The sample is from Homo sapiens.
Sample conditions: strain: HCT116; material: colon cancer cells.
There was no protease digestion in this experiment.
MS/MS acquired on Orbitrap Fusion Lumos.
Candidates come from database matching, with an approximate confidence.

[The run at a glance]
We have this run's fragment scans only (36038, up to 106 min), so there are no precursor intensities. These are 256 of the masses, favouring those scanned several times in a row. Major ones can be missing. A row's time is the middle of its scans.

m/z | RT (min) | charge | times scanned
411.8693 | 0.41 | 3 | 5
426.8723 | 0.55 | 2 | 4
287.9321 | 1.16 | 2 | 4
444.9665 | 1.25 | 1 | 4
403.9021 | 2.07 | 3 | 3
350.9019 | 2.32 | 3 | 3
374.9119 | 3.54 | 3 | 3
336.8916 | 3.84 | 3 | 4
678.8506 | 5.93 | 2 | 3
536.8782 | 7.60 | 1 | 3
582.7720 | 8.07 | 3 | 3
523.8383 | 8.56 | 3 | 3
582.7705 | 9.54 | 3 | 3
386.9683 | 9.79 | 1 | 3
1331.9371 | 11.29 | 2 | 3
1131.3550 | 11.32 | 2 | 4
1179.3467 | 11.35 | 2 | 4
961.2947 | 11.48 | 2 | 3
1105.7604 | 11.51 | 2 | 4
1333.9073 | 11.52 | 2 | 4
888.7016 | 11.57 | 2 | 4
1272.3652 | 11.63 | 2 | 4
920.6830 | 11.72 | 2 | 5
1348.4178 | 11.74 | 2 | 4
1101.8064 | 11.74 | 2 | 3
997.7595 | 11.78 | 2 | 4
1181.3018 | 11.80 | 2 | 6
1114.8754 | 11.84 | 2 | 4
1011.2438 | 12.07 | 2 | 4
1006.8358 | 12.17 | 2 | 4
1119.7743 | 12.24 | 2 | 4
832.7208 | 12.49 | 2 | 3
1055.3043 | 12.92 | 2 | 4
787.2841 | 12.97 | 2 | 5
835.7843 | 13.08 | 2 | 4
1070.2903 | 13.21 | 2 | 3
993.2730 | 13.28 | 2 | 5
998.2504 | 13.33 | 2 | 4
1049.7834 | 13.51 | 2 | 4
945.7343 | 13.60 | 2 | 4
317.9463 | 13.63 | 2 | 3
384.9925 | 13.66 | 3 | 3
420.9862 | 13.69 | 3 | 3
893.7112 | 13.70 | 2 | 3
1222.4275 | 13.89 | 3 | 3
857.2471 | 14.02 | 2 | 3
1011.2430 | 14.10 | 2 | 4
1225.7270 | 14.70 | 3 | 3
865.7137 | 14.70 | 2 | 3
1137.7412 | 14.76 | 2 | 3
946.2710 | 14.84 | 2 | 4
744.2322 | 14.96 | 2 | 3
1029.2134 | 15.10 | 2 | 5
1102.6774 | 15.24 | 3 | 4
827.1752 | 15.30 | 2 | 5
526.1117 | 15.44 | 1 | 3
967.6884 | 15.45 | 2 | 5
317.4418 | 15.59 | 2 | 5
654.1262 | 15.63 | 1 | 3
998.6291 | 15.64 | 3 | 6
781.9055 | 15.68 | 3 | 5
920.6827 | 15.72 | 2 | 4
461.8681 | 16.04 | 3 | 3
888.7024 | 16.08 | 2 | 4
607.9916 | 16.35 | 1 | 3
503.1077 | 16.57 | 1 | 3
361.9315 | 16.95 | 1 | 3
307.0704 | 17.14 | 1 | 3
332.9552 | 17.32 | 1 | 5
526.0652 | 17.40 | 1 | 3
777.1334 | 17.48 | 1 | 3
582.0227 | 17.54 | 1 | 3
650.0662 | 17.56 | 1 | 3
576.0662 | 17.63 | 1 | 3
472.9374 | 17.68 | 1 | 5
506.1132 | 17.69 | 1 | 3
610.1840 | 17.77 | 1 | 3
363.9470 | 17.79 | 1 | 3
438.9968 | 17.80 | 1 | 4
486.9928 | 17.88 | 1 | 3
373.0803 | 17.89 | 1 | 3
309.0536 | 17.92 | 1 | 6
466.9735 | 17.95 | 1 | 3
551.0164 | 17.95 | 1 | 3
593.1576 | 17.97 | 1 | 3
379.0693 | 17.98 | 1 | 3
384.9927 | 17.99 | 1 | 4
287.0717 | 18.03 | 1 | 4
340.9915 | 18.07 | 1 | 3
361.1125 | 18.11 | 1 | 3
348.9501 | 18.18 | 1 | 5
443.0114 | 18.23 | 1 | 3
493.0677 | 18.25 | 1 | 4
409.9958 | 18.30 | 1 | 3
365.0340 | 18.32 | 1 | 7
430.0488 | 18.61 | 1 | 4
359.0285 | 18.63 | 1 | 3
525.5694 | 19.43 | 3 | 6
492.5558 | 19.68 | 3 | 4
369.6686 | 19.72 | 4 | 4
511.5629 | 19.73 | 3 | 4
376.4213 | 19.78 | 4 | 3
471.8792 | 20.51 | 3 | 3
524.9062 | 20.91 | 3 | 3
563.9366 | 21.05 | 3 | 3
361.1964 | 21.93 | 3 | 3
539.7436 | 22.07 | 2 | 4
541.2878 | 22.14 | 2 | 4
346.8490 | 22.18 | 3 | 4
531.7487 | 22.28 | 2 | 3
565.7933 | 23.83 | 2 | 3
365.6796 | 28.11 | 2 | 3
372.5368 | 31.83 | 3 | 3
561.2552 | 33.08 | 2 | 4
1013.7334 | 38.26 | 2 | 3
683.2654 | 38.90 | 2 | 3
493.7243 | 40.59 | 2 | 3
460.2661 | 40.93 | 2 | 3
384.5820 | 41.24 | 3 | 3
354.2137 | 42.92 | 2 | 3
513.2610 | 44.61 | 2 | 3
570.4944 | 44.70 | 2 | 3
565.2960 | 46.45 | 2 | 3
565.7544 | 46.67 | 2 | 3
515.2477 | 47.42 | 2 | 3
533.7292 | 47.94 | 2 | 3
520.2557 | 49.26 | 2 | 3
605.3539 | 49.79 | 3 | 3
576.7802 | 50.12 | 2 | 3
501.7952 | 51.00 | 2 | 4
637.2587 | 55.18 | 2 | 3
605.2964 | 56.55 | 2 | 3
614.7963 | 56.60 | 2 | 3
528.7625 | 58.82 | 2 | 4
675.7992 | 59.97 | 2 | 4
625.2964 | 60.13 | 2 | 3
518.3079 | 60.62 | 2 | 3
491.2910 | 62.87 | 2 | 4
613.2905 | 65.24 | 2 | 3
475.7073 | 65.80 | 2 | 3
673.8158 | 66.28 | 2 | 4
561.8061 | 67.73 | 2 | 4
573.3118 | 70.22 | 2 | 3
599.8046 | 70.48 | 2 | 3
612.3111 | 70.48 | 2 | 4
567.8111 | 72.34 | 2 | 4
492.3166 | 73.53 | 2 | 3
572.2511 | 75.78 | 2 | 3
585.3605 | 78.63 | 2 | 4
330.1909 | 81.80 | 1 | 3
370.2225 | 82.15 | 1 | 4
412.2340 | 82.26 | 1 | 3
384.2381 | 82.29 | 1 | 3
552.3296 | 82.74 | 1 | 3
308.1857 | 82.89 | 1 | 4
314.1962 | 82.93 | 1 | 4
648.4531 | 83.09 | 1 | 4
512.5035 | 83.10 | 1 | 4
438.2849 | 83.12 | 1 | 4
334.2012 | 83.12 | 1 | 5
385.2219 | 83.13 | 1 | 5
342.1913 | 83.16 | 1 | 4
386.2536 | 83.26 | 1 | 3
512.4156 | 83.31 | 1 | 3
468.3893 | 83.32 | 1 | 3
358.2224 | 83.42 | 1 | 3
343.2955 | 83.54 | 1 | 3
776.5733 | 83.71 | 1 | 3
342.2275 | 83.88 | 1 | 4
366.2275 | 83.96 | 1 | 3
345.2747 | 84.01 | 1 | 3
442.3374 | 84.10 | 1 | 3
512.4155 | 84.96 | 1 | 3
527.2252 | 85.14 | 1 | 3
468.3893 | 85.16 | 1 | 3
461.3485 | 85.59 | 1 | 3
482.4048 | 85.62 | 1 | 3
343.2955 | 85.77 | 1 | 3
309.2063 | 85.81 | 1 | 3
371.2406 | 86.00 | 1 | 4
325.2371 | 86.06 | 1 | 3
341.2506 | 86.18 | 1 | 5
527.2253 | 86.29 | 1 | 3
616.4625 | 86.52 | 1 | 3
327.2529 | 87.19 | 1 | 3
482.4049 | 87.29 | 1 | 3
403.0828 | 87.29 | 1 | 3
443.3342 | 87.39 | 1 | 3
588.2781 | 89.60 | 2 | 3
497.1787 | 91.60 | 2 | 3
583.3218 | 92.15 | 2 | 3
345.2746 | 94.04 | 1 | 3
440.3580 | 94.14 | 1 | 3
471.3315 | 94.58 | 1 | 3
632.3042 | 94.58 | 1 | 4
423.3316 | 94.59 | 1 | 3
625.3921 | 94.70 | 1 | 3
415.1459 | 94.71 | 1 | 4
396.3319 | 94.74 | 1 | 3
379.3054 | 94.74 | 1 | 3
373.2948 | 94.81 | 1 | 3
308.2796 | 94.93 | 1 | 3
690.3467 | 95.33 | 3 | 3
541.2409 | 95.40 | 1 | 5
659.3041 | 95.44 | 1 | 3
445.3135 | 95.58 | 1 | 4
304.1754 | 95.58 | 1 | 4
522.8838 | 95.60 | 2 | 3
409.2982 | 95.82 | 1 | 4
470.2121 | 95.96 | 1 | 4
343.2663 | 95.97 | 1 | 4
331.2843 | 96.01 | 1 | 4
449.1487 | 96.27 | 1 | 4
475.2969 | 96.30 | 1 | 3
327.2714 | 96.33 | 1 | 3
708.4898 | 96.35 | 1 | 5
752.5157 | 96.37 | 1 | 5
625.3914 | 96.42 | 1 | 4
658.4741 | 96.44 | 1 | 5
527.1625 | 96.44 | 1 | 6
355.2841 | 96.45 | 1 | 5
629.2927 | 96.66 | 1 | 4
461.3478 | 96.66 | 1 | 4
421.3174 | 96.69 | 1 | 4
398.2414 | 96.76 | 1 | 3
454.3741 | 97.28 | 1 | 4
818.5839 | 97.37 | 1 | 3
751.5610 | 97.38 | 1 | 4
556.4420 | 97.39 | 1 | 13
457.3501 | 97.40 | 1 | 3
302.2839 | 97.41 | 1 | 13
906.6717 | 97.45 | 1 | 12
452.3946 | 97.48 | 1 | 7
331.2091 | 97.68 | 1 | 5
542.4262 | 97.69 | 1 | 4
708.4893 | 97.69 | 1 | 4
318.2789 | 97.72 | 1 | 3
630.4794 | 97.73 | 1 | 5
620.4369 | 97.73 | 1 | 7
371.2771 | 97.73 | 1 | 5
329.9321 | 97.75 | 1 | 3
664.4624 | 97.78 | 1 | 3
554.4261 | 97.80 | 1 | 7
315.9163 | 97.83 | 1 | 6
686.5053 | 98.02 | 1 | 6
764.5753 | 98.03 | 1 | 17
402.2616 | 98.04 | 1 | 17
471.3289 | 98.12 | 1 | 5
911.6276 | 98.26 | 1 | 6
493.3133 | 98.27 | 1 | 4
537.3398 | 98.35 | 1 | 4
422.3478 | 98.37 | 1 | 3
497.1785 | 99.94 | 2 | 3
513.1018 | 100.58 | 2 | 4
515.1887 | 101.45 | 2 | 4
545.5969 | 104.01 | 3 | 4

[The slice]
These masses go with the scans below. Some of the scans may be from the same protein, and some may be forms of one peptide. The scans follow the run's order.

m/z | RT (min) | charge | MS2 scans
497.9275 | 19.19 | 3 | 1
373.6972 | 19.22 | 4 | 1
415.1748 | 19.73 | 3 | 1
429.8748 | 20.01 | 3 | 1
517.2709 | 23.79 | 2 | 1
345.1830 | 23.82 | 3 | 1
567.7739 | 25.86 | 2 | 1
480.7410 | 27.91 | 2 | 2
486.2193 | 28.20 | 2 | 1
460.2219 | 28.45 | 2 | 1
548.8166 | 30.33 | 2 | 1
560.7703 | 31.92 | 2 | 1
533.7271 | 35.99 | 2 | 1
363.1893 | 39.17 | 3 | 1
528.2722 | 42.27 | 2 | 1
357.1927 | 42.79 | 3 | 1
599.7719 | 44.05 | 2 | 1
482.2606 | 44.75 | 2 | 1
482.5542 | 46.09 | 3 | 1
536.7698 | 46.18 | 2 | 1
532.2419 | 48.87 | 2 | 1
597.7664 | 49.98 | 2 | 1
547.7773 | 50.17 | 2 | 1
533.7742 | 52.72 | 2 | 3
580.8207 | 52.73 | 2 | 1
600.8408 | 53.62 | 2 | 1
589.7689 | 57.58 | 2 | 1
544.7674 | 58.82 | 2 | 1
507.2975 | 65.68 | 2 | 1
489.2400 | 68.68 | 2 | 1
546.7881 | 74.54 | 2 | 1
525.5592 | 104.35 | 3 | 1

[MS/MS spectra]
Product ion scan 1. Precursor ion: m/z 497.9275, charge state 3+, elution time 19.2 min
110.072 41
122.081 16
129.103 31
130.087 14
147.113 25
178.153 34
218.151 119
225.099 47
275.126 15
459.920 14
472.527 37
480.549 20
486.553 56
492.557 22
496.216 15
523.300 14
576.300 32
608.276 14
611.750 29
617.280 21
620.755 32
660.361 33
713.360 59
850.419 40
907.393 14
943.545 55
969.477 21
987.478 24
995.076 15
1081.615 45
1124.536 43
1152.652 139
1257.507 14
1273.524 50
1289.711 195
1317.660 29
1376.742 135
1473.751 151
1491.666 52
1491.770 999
Suggested sequence: DSHAKRHHGYKR
Confidence in the match: 99%
Ion assignments:
- 110.072: imm. H
- 523.300: y4
- 660.361: y5
- 969.477: b8
- 1081.615: y8
- 1152.652: y9
- 1289.711: y10
- 1317.660: b11
- 1376.742: y11
- 1491.770: precursor

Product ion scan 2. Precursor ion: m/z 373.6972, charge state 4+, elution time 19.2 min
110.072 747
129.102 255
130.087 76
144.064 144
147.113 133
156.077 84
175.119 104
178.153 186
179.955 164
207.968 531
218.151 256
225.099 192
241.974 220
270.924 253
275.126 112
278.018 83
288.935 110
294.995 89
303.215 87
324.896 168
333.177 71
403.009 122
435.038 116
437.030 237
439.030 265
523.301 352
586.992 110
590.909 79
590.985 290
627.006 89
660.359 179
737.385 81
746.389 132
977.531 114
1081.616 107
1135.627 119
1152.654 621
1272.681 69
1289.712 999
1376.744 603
The same neutral mass as scan 1, in a different charge state and at about the same time. Recurring here: scan 1's y4, y5, y8, y9, y10 and y11.
Suggested sequence: DSHAKRHHGYKR
Confidence in the match: 99%
Ion assignments:
- 110.072: imm. H
- 175.119: y1
- 225.099: int(SH)
- 275.126: int(HH)
- 303.215: y2
- 523.301: y4
- 660.359: y5
- 746.389: precursor^2
- 1081.616: y8
- 1135.627: y9-NH3
- 1152.654: y9
- 1272.681: y10-NH3
- 1289.712: y10
- 1376.744: y11

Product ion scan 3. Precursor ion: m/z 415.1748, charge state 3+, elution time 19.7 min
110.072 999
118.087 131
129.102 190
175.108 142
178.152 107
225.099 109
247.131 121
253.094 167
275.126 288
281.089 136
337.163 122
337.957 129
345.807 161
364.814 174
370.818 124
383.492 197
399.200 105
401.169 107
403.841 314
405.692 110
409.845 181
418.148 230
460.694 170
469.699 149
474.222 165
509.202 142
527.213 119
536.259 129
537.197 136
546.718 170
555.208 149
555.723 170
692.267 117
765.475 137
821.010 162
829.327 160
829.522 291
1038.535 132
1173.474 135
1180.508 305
Suggested sequence: DHHHHHHSAE
Confidence in the match: 60%
Ion assignments:
- 110.072: imm. H
- 225.099: a2
- 253.094: b2
- 401.169: b6^2
- 460.694: b7-H2O^2
- 469.699: b7^2
- 509.202: b4-H2O
- 527.213: b4

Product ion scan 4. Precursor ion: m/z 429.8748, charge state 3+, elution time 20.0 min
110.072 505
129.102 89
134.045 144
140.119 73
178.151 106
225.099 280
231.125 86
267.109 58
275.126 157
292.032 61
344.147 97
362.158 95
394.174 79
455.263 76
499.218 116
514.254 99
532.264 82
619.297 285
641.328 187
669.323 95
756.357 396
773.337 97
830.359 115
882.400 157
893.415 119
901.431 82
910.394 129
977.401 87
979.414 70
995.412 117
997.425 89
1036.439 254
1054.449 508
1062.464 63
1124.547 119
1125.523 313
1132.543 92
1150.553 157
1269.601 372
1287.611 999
Suggested sequence: HEKHHSHRGY
Confidence in the match: 99%
Ion assignments:
- 110.072: imm. H
- 267.109: b2
- 344.147: int(HHS-H2O)
- 362.158: int(HHS)
- 499.218: int(HHSH)
- 514.254: b4-H2O
- 532.264: b4
- 619.297: y5
- 641.328: a5
- 669.323: b5
- 756.357: b6
- 893.415: b7
- 1132.543: y9-H2O
- 1150.553: y9
- 1287.611: precursor

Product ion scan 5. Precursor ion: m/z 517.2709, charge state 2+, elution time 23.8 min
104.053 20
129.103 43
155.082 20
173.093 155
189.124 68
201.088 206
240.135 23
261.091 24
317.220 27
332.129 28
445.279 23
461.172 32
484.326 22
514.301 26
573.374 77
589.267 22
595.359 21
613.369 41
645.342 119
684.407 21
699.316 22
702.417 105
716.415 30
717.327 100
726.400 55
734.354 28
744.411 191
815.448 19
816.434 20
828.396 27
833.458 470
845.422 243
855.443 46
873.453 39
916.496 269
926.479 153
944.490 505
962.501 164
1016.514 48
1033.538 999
Suggested sequence: AEMEKQKVA
Confidence in the match: 99%
Ion assignments:
- 104.053: imm. M
- 173.093: a2
- 189.124: y2
- 201.088: b2
- 261.091: int(EM)
- 317.220: y3
- 332.129: b3
- 445.279: y4
- 461.172: b4
- 484.326: int(KQKV)
- 514.301: int(EKQK)
- 573.374: y5
- 589.267: b5
- 684.407: y6-H2O
- 699.316: b6-H2O
- 702.417: y6
- 717.327: b6
- 815.448: y7-H2O
- 816.434: y7-NH3
- 828.396: b7-NH3
- 833.458: y7
- 845.422: b7
- 916.496: a8
- 926.479: b8-H2O
- 944.490: b8
- 962.501: y8
- 1033.538: precursor

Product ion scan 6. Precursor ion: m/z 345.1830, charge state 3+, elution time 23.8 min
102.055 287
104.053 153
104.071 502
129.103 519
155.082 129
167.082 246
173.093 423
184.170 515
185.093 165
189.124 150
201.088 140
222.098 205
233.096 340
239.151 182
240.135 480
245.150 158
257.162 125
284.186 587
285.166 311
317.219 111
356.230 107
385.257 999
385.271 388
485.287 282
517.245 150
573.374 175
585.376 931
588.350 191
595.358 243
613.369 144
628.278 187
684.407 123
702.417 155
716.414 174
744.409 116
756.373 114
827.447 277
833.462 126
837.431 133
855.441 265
The same neutral mass as scan 5, at another charge and at about the same time. Shared peaks include that scan's b2, y2, y3, y5, y6 and y7.
Suggested sequence: AEMEKQKVA
Confidence in the match: 90%
Ion assignments:
- 102.055: imm. E
- 104.053: imm. M
- 173.093: a2
- 189.124: y2
- 201.088: b2
- 317.219: y3
- 573.374: y5
- 684.407: y6-H2O
- 702.417: y6
- 833.462: y7

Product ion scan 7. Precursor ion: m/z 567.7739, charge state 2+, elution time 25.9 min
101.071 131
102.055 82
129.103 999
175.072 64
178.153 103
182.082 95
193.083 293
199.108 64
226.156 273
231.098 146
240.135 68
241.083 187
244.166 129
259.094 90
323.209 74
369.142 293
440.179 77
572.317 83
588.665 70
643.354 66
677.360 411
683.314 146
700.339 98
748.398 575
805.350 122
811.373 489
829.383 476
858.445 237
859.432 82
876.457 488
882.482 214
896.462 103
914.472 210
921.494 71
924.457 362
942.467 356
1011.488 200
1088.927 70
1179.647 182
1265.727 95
Suggested sequence: EEQASRQISS
Confidence in the match: 99%
Ion assignments:
- 101.071: imm. Q
- 102.055: a1
- 175.072: y2-H2O
- 193.083: y2
- 231.098: a2
- 241.083: b2-H2O
- 259.094: b2
- 369.142: b3-H2O
- 440.179: b4-H2O
- 572.317: y5-H2O
- 677.360: y6
- 683.314: b6-H2O
- 748.398: y7
- 811.373: b7-H2O
- 829.383: b7
- 858.445: y8-H2O
- 859.432: y8-NH3
- 876.457: y8
- 914.472: a8
- 924.457: b8-H2O
- 942.467: b8
- 1011.488: b9-H2O

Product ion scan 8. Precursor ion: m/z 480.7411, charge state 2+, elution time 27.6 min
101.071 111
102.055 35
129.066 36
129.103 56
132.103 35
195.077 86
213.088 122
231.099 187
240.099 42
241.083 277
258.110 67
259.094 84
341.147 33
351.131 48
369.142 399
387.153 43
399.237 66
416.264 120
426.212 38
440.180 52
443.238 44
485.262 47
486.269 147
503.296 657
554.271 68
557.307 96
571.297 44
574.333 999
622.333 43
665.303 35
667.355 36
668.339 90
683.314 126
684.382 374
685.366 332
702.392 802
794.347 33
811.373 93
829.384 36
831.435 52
Relative to scan 7, the neutral mass is about 174.07 Da lighter. Shared peaks include scan 7's b2 and b7. Moved by the same mass: scan 7's y6 to 503.296 (y4 here), y7 to 574.333 (y5 here), y8 to 702.392 (y6 here).
Suggested sequence: EEQASRQI
Confidence in the match: 99%
Ion assignments:
- 101.071: imm. Q
- 102.055: a1
- 132.103: y1
- 231.099: a2
- 240.099: int(EQ-H2O)
- 241.083: b2-H2O
- 258.110: int(EQ)
- 259.094: b2
- 369.142: b3-H2O
- 387.153: b3
- 399.237: y3-NH3
- 416.264: y3
- 440.180: b4-H2O
- 443.238: int(QASR)
- 486.269: y4-NH3
- 503.296: y4
- 557.307: y5-NH3
- 574.333: y5
- 683.314: b6-H2O
- 684.382: y6-H2O
- 685.366: y6-NH3
- 702.392: y6
- 811.373: b7-H2O
- 829.384: b7
- 831.435: y7

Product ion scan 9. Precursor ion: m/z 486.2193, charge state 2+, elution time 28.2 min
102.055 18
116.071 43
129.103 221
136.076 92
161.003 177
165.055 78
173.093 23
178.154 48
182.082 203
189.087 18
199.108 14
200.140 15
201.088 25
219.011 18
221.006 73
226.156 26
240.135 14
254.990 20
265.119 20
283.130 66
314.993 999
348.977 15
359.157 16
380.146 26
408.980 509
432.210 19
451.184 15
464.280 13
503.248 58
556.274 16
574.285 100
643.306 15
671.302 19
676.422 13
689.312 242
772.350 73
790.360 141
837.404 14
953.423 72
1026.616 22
Suggested sequence: KSDTAADTY
Confidence in the match: 99%
Ion assignments:
- 136.076: imm. Y
- 182.082: y1
- 199.108: b2-NH3
- 265.119: y2-H2O
- 283.130: y2
- 359.157: int(DTAA)
- 380.146: y3-H2O
- 432.210: b4
- 451.184: y4-H2O
- 503.248: b5
- 556.274: b6-H2O
- 574.285: b6
- 671.302: b7-H2O
- 689.312: b7
- 772.350: b8-H2O
- 790.360: b8

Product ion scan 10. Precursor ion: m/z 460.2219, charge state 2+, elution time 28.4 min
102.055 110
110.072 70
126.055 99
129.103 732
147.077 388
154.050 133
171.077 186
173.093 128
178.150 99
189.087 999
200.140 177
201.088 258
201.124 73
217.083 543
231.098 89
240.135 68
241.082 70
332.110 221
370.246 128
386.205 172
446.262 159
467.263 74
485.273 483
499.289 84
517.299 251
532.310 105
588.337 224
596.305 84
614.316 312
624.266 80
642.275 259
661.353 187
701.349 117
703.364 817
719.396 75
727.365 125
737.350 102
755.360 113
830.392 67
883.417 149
Suggested sequence: SEDAAKVEA
Confidence in the match: 99%
Ion assignments:
- 102.055: imm. E
- 189.087: a2
- 200.140: int(AK)
- 201.088: y2-H2O
- 217.083: b2
- 332.110: b3
- 370.246: int(AAKV)
- 386.205: int(DAAK)
- 446.262: y4
- 499.289: y5-H2O
- 517.299: y5
- 588.337: y6
- 701.349: b7
- 703.364: y7
- 830.392: b8

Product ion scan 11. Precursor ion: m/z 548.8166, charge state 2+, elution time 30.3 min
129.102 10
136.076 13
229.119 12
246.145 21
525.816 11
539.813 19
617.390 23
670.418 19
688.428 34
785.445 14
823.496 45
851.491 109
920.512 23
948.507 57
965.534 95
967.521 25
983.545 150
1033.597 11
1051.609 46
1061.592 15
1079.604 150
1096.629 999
Suggested sequence: KRFGKAYNL
Confidence in the match: 99%
Ion assignments:
- 136.076: imm. Y
- 229.119: y2-NH3
- 246.145: y2
- 539.813: precursor-H2O^2
- 617.390: b5
- 670.418: b6-H2O
- 688.428: b6
- 823.496: a7
- 851.491: b7
- 948.507: b8-NH3
- 965.534: b8
- 1096.629: precursor

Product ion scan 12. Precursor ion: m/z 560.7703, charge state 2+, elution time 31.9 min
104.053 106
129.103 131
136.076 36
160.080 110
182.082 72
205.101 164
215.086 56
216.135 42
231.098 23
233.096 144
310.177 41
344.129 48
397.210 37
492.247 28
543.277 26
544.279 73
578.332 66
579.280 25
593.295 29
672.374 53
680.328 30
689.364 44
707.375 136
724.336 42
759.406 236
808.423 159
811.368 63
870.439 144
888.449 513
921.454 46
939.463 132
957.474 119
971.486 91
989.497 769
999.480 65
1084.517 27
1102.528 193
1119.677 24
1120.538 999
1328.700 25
Suggested sequence: MTESKFSKY
Confidence in the match: 99%
Ion assignments:
- 104.053: imm. M
- 136.076: imm. Y
- 182.082: y1
- 205.101: a2
- 215.086: b2-H2O
- 216.135: int(SK)
- 231.098: int(TE)
- 233.096: b2
- 310.177: y2
- 344.129: b3-H2O
- 397.210: y3
- 492.247: int(ESKF)
- 544.279: y4
- 672.374: y5
- 724.336: b6
- 759.406: y6
- 811.368: b7
- 870.439: y7-H2O
- 888.449: y7
- 921.454: b8-H2O
- 939.463: b8
- 971.486: y8-H2O
- 989.497: y8
- 1120.538: precursor

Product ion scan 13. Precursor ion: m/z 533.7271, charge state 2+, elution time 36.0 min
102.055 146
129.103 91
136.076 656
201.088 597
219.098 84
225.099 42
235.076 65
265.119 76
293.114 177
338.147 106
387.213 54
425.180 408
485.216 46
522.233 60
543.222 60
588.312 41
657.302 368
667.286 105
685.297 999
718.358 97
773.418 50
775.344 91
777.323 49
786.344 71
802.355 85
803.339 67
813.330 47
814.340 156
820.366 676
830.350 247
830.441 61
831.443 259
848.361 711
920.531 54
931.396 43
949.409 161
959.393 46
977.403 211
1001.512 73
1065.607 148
Suggested sequence: AEHSPYYEA
Confidence in the match: 99%
Ion assignments:
- 102.055: imm. E
- 136.076: imm. Y
- 201.088: b2
- 219.098: y2
- 225.099: int(HS)
- 265.119: int(YE-CO)
- 293.114: int(YE)
- 338.147: b3
- 425.180: b4
- 485.216: int(HSPY)
- 522.233: b5
- 657.302: a6
- 667.286: b6-H2O
- 685.297: b6
- 820.366: a7
- 830.350: b7-H2O
- 848.361: b7
- 949.409: a8
- 959.393: b8-H2O
- 977.403: b8

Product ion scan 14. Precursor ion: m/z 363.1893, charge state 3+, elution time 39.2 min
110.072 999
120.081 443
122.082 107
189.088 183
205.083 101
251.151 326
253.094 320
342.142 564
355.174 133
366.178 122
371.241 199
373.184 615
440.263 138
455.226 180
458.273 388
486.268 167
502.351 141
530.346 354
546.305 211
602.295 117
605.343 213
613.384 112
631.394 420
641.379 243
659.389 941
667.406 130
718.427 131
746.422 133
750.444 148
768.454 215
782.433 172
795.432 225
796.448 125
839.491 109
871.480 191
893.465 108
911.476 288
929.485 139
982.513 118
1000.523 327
Suggested sequence: SERIFLHDA
Confidence in the match: 99%
Ion assignments:
- 110.072: imm. H
- 120.081: imm. F
- 189.088: a2
- 205.083: y2
- 251.151: int(LH)
- 253.094: int(HD)
- 342.142: y3
- 355.174: b3-H2O
- 366.178: int(LHD)
- 373.184: b3
- 455.226: y4
- 458.273: a4
- 486.268: b4
- 530.346: int(RIFL)
- 546.305: int(ERIF)
- 602.295: y5
- 718.427: a6
- 746.422: b6
- 871.480: y7
- 982.513: y8-H2O
- 1000.523: y8

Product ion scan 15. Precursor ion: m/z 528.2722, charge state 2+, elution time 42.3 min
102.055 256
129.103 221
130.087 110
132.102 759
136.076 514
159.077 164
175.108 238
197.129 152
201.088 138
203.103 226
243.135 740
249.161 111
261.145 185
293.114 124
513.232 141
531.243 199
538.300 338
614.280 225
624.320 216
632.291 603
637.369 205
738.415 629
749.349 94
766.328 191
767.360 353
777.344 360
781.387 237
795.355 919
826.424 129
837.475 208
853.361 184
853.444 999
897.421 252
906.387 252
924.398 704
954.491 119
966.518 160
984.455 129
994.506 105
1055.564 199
Suggested sequence: TTDTVIRSY
Confidence in the match: 99%
Ion assignments:
- 136.076: imm. Y
- 175.108: a2
- 203.103: b2
- 538.300: y4
- 637.369: y5
- 738.415: y6
- 853.444: y7
- 954.491: y8

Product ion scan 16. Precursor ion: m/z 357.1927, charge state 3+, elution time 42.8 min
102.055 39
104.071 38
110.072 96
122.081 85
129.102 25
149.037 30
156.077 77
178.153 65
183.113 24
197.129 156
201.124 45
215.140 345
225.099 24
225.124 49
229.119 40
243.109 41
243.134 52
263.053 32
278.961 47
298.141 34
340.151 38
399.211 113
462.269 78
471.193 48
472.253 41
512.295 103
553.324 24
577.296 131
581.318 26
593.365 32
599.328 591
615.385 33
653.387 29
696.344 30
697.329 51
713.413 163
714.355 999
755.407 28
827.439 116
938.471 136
Suggested sequence: LELDSIRSH
Confidence in the match: 99%
Ion assignments:
- 102.055: imm. E
- 110.072: imm. H
- 156.077: y1
- 183.113: int(SI-H2O)
- 201.124: int(SI)
- 215.140: a2
- 225.099: y2-H2O
- 225.124: b2-H2O
- 229.119: int(LD)
- 243.109: y2
- 243.134: b2
- 399.211: y3
- 472.253: int(DSIR)
- 512.295: y4
- 581.318: y5-H2O
- 599.328: y5
- 696.344: y6-H2O
- 697.329: y6-NH3
- 714.355: y6
- 827.439: y7
- 938.471: y8-H2O

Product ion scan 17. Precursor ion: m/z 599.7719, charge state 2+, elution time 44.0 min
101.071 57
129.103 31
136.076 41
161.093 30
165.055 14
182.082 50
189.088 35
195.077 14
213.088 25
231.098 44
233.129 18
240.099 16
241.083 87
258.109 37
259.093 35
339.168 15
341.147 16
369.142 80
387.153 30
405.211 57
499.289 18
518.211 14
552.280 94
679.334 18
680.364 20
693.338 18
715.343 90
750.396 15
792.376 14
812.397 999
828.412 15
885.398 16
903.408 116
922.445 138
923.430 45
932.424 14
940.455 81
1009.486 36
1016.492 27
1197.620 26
Suggested sequence: EEQPYFRET
Confidence in the match: 99%
Ion assignments:
- 101.071: imm. Q
- 136.076: imm. Y
- 231.098: a2
- 240.099: int(EQ-H2O)
- 241.083: b2-H2O
- 258.109: int(EQ)
- 259.093: b2
- 369.142: b3-H2O
- 387.153: b3
- 405.211: y3
- 552.280: y4
- 693.338: int(PYFRE)
- 715.343: y5
- 812.397: y6
- 922.445: y7-H2O
- 923.430: y7-NH3
- 932.424: b7-H2O
- 940.455: y7
Apparently also in the isolation window: TSDDVKEQIY (2+, m/z 599.29): y1 182.082, b2 189.088, b5 518.211, y5 680.364, b8 903.408, y8 1009.486, b9 1016.492

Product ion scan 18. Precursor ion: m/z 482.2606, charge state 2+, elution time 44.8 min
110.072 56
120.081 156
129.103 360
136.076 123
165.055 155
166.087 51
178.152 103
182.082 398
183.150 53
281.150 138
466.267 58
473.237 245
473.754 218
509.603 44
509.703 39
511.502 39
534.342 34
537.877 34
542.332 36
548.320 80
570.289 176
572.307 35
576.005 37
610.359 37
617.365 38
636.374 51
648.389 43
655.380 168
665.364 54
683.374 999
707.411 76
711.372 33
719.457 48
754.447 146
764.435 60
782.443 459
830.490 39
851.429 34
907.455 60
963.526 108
Suggested sequence: QESKLPVY
Confidence in the match: 70%
Competing matches: QESKPLVY, probability 15%
The order of two neighbouring residues is in doubt.
Ion assignments (top candidate):
- 136.076: imm. Y
- 182.082: y1
- 281.150: y2
- 473.237: b4
- 655.380: a6
- 665.364: b6-H2O
- 683.374: b6
- 754.447: a7
- 764.435: b7-H2O
- 782.443: b7

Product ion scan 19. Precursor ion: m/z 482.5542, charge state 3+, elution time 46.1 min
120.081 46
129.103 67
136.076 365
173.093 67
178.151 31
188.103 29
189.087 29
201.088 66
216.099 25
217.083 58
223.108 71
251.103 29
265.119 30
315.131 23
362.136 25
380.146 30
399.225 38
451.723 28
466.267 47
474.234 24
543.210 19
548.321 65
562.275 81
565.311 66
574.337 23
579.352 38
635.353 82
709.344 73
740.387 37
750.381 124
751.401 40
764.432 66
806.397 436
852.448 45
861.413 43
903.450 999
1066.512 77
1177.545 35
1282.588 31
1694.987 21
Suggested sequence: YSEYPPFSHRY
Confidence in the match: 99%
Ion assignments:
- 120.081: imm. F
- 136.076: imm. Y
- 189.087: int(SE-CO)
- 217.083: int(SE)
- 223.108: a2
- 251.103: b2
- 362.136: b3-H2O
- 380.146: b3
- 543.210: b4
- 562.275: y4
- 709.344: y5
- 806.397: y6
- 903.450: y7
- 1066.512: y8
- 1177.545: y9-H2O
- 1282.588: y10

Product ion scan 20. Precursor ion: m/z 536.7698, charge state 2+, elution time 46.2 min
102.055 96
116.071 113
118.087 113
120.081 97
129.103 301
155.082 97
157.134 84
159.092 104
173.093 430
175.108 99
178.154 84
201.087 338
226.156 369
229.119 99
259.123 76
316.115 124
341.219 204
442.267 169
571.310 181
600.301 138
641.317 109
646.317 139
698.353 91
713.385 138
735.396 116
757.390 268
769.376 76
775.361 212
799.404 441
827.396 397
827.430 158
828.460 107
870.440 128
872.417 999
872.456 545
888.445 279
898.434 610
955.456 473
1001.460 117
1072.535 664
Suggested sequence: AEHRFWAGV
Confidence in the match: 99%
Ion assignments:
- 102.055: imm. E
- 118.087: y1
- 120.081: imm. F
- 159.092: imm. W
- 173.093: a2
- 175.108: y2
- 201.087: b2
- 641.317: b5
- 735.396: y6
- 799.404: a6
- 827.396: b6
- 870.440: a7
- 872.456: y7
- 898.434: b7
- 955.456: b8
- 1072.535: precursor
Apparently also in the isolation window: AEDWETPKP (2+, m/z 536.75): y1 116.071, b3 316.115, y3 341.219, y4 442.267, y5 571.310, y6 757.390, y7 872.417, y8 1001.460

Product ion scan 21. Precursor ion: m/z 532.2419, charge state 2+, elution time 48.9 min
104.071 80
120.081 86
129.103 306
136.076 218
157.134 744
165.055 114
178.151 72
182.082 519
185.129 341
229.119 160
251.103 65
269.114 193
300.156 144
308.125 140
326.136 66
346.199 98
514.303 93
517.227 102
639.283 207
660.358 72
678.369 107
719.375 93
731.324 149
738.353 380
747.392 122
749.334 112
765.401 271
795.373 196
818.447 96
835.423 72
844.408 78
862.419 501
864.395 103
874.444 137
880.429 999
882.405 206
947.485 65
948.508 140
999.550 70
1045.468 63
Suggested sequence: KTDYMVGSY
Confidence in the match: 99%
Ion assignments:
- 136.076: imm. Y
- 182.082: y1
- 251.103: y2-H2O
- 269.114: y2
- 308.125: y3-H2O
- 326.136: y3
- 639.283: b5
- 738.353: b6
- 795.373: b7
- 864.395: b8-H2O
- 882.405: b8

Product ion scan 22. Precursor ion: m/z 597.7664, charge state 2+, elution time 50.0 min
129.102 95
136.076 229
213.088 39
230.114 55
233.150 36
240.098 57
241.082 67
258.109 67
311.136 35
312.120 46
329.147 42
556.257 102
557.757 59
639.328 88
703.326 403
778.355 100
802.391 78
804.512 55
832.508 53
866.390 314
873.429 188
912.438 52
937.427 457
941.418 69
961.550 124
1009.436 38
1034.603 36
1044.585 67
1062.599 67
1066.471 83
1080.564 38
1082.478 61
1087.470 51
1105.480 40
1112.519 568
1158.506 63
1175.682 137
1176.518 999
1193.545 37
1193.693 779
Suggested sequence: QEAYFRYM(ox)A
Confidence in the match: 99%
Ion assignments:
- 136.076: imm. Y
- 230.114: a2
- 240.098: b2-H2O
- 241.082: b2-NH3
- 258.109: b2
- 311.136: b3-H2O
- 312.120: b3-NH3
- 329.147: b3
- 556.257: y4
- 639.328: y5-CH4SO
- 703.326: y5
- 778.355: b6-NH3
- 802.391: y6-CH4SO
- 866.390: y6
- 873.429: y7-CH4SO
- 937.427: y7
- 941.418: b7-NH3
- 1066.471: y8
- 1087.470: b8-H2O
- 1105.480: b8

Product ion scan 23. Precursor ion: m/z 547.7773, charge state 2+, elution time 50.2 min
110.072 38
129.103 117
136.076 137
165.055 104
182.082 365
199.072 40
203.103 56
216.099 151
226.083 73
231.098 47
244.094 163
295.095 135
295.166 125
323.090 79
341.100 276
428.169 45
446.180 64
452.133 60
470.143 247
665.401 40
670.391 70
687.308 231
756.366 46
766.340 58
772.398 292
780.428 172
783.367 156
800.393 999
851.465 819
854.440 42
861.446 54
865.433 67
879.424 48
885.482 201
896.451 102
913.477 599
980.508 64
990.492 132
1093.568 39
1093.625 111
Suggested sequence: NEADRTLIY
Confidence in the match: 99%
Ion assignments:
- 136.076: imm. Y
- 182.082: y1
- 216.099: a2
- 226.083: b2-H2O
- 244.094: b2
- 295.166: y2
- 665.401: y5
- 687.308: b6
- 772.398: a7
- 780.428: y6
- 783.367: b7-NH3
- 800.393: b7
- 851.465: y7
- 885.482: a8
- 896.451: b8-NH3
- 913.477: b8
- 980.508: y8

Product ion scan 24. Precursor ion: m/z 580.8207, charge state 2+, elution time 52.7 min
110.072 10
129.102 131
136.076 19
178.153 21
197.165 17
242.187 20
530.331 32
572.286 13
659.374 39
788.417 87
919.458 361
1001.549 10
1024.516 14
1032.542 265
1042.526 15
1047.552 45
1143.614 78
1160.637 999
Suggested sequence: KLMEEIREL
Confidence in the match: 99%
Ion assignments:
- 242.187: b2
- 530.331: y4
- 659.374: y5
- 788.417: y6
- 919.458: y7
- 1032.542: y8
- 1160.637: precursor

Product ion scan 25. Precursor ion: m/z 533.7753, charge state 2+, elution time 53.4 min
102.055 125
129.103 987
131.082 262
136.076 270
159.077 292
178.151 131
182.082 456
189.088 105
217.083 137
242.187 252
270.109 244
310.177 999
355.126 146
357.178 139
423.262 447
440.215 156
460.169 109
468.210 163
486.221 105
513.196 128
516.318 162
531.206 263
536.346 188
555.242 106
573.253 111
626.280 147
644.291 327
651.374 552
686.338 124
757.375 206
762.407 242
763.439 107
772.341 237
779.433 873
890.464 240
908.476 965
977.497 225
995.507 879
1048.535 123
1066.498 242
Suggested sequence: ASEQDILKY
Confidence in the match: 99%
Ion assignments:
- 102.055: imm. E
- 131.082: a2
- 136.076: imm. Y
- 159.077: b2
- 182.082: y1
- 189.088: int(SE-CO)
- 217.083: int(SE)
- 242.187: int(LK)
- 270.109: b3-H2O
- 310.177: y2
- 357.178: int(QDI)
- 423.262: y3
- 460.169: int(SEQD)
- 486.221: int(EQDI)
- 513.196: b5-H2O
- 531.206: b5
- 536.346: y4
- 626.280: b6-H2O
- 644.291: b6
- 651.374: y5
- 757.375: b7
- 762.407: y6-NH3
- 779.433: y6
- 890.464: y7-H2O
- 908.476: y7
- 977.497: y8-H2O
- 995.507: y8

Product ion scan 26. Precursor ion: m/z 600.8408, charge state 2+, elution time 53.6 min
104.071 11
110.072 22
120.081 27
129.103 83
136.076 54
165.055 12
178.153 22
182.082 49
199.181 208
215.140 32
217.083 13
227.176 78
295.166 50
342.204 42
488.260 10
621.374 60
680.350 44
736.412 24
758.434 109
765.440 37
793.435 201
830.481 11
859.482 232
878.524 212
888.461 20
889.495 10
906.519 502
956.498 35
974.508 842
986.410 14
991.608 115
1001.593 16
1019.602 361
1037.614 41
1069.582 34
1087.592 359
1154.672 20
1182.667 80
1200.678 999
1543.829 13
Suggested sequence: LLDTHRGLLY
Confidence in the match: 99%
Ion assignments:
- 110.072: imm. H
- 136.076: imm. Y
- 182.082: y1
- 199.181: a2
- 217.083: int(DT)
- 227.176: b2
- 295.166: y2
- 342.204: b3
- 621.374: y5
- 736.412: b6
- 758.434: y6
- 765.440: a7
- 793.435: b7
- 859.482: y7
- 878.524: a8
- 889.495: b8-NH3
- 906.519: b8
- 956.498: y8-H2O
- 974.508: y8
- 991.608: a9
- 1001.593: b9-H2O
- 1019.602: b9
- 1069.582: y9-H2O
- 1087.592: y9
- 1200.678: precursor

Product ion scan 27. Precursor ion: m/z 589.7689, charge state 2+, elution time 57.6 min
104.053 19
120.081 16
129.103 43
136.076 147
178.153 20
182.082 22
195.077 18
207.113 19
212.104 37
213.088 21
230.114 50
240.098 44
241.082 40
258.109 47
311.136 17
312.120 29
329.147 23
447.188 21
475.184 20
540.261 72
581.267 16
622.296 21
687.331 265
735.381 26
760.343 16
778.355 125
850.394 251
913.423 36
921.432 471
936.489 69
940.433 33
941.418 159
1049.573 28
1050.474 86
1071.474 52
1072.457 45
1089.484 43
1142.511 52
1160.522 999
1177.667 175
Compared with scan 22, the neutral mass is about 15.99 Da lighter. Shared peaks include scan 22's b2 and b3. Shifted by that mass: scan 22's b8 to 1089.484, y4 to 540.261, y5 to 687.331, y6 to 850.394, y7 to 921.432.
Suggested sequence: QEAYFRYMA
Confidence in the match: 99%
Ion assignments:
- 104.053: imm. M
- 120.081: imm. F
- 136.076: imm. Y
- 230.114: a2
- 240.098: b2-H2O
- 241.082: b2-NH3
- 258.109: b2
- 311.136: b3-H2O
- 312.120: b3-NH3
- 329.147: b3
- 475.184: b4-NH3
- 540.261: y4
- 687.331: y5
- 778.355: b6-NH3
- 850.394: y6
- 921.432: y7
- 940.433: b7-H2O
- 941.418: b7-NH3
- 1050.474: y8
- 1071.474: b8-H2O
- 1072.457: b8-NH3
- 1089.484: b8

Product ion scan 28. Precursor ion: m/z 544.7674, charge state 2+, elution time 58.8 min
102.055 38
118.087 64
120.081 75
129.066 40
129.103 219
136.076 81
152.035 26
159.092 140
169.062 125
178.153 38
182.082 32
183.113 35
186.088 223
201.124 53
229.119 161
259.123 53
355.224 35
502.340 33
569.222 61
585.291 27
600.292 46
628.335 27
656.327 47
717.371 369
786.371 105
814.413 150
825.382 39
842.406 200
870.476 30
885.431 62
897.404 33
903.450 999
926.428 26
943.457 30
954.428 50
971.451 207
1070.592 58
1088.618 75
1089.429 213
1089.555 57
Suggested sequence: GQWGRAWEV
Confidence in the match: 99%
Ion assignments:
- 102.055: imm. E
- 118.087: y1
- 159.092: imm. W
- 169.062: b2-NH3
- 186.088: b2
- 229.119: y2-H2O
- 585.291: b5
- 628.335: a6
- 656.327: b6
- 717.371: y6
- 814.413: a7
- 825.382: b7-NH3
- 842.406: b7
- 885.431: y7-H2O
- 903.450: y7
- 943.457: a8
- 954.428: b8-NH3
- 971.451: b8

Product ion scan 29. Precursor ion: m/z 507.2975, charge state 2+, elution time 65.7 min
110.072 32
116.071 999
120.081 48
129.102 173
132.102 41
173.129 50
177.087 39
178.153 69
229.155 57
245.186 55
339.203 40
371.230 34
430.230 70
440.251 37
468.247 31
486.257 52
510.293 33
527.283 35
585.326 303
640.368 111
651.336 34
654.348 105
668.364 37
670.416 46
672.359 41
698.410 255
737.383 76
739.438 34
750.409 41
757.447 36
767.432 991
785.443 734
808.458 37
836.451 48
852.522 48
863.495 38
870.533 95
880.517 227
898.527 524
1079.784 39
Suggested sequence: KEIDVISIP
Confidence in the match: 99%
Ion assignments:
- 116.071: y1
- 229.155: y2
- 371.230: b3
- 468.247: b4-H2O
- 486.257: b4
- 585.326: b5
- 670.416: a6
- 698.410: b6
- 757.447: a7
- 767.432: b7-H2O
- 785.443: b7
- 870.533: a8
- 880.517: b8-H2O
- 898.527: b8

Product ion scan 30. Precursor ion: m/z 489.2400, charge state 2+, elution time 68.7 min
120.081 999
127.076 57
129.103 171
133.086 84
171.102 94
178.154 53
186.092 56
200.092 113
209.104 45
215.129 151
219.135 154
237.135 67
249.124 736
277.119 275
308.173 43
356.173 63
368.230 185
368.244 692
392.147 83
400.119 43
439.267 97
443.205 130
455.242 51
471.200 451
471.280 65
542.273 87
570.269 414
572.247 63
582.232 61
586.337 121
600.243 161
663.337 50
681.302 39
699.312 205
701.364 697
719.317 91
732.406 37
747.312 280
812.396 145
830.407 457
Suggested sequence: FEDFAHVI
Confidence in the match: 99%
Ion assignments:
- 120.081: imm. F
- 209.104: int(AH)
- 237.135: int(HV)
- 249.124: a2
- 277.119: b2
- 308.173: int(AHV)
- 356.173: int(FAH)
- 368.230: y3
- 392.147: b3
- 439.267: y4
- 455.242: int(FAHV)
- 471.200: int(DFAH)
- 586.337: y5
- 701.364: y6
- 719.317: a6
- 747.312: b6
- 812.396: y7-H2O
- 830.407: y7

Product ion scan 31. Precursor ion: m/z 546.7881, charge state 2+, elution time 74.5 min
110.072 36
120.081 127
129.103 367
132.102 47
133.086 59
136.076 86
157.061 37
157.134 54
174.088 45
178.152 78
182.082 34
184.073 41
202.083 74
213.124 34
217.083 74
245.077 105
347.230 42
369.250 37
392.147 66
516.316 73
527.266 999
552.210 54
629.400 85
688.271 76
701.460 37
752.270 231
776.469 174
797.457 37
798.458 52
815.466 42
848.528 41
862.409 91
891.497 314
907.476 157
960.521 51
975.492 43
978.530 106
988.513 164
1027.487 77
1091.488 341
Suggested sequence: NSDFLRELV
Confidence in the match: 99%
Ion assignments:
- 120.081: imm. F
- 174.088: a2
- 184.073: b2-H2O
- 202.083: b2
- 516.316: y4
- 629.400: y5
- 776.469: y6
- 862.409: b7
- 891.497: y7
- 960.521: y8-H2O
- 975.492: b8
- 978.530: y8

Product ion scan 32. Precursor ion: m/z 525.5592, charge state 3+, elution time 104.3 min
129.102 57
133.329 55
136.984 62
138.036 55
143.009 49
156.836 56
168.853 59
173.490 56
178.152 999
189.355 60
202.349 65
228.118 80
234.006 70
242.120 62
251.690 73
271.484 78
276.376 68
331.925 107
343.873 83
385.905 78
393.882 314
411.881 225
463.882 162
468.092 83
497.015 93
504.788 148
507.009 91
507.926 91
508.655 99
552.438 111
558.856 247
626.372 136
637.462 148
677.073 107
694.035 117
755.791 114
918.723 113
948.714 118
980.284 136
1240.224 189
Suggested sequence: unassigned

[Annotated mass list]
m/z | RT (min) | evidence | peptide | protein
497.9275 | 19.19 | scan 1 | DSHAKRHHGYKR | HTN3
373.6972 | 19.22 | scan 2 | DSHAKRHHGYKR | HTN3
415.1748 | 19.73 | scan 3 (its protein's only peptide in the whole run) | DHHHHHHSAE (uncertain) | SOWAHC, if the peptide is right (rests on one peptide)
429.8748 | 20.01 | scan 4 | HEKHHSHRGY | HTN3
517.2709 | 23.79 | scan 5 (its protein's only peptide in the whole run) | AEMEKQKVA | PTPN23 (rests on one peptide)
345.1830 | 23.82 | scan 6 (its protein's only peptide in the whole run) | AEMEKQKVA | PTPN23 (rests on one peptide)
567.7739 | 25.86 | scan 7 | EEQASRQISS | KIF2C
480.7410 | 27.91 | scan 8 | EEQASRQI | KIF2C
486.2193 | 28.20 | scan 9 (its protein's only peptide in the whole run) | KSDTAADTY | TIAM1 (rests on one peptide)
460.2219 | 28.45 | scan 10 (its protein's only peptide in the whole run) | SEDAAKVEA | CUL7 (rests on one peptide)
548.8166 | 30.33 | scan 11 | KRFGKAYNL | DDX42
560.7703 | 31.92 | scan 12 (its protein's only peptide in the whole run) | MTESKFSKY | U2SURP (rests on one peptide)
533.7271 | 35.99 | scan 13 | AEHSPYYEA | TRAP1
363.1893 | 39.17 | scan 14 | SERIFLHDA | TNRC18
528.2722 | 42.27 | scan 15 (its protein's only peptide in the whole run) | TTDTVIRSY | SETD4 (rests on one peptide)
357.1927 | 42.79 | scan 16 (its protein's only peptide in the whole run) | LELDSIRSH | ARL2 (rests on one peptide)
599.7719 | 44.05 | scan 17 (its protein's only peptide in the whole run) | EEQPYFRET | ZNF652 (rests on one peptide)
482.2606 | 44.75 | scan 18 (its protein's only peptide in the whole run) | QESKLPVY (uncertain) | ANK3, if the peptide is right (rests on one peptide)
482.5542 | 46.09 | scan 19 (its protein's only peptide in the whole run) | YSEYPPFSHRY | SARAF (rests on one peptide)
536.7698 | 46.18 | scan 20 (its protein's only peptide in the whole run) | AEHRFWAGV | ABCA7 (rests on one peptide)
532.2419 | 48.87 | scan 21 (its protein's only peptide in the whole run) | KTDYMVGSY | ARHGDIA (rests on one peptide)
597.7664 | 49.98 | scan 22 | QEAYFRYM(ox)A | DDX42
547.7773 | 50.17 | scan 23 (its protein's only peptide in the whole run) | NEADRTLIY | ARPC3 (rests on one peptide)
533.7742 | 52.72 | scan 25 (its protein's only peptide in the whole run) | ASEQDILKY | BTBD7 (rests on one peptide)
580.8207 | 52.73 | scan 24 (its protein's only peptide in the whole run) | KLMEEIREL | ZNF644 (rests on one peptide)
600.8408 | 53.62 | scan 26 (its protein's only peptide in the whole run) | LLDTHRGLLY | SEMA4B (rests on one peptide)
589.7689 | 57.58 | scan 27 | QEAYFRYMA | DDX42
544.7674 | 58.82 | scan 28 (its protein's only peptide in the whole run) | GQWGRAWEV | DHCR7 (rests on one peptide)
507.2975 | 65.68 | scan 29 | KEIDVISIP | KIF2C
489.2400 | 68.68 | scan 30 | FEDFAHVI | PRPF40B
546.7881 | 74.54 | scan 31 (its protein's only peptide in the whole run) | NSDFLRELV | PIH1D1 (rests on one peptide)
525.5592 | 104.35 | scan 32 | unknown | -

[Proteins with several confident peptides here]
- Scans 1, 2 and 4: 2 peptides of Histatin-3 (HTN3, P15516). These scans cover residues 20-31 and 34-43 of its 51 residues.
- Scans 7, 8 and 29: 3 peptides of Kinesin-like protein KIF2C (KIF2C, Q99661). These scans cover residues 276-284 and 711-720 of its 725 residues.
- Scans 11, 22 and 27: 2 peptides of ATP-dependent RNA helicase DDX42 (DDX42, Q86XP3). These scans cover residues 157-165 and 347-355 of its 938 residues.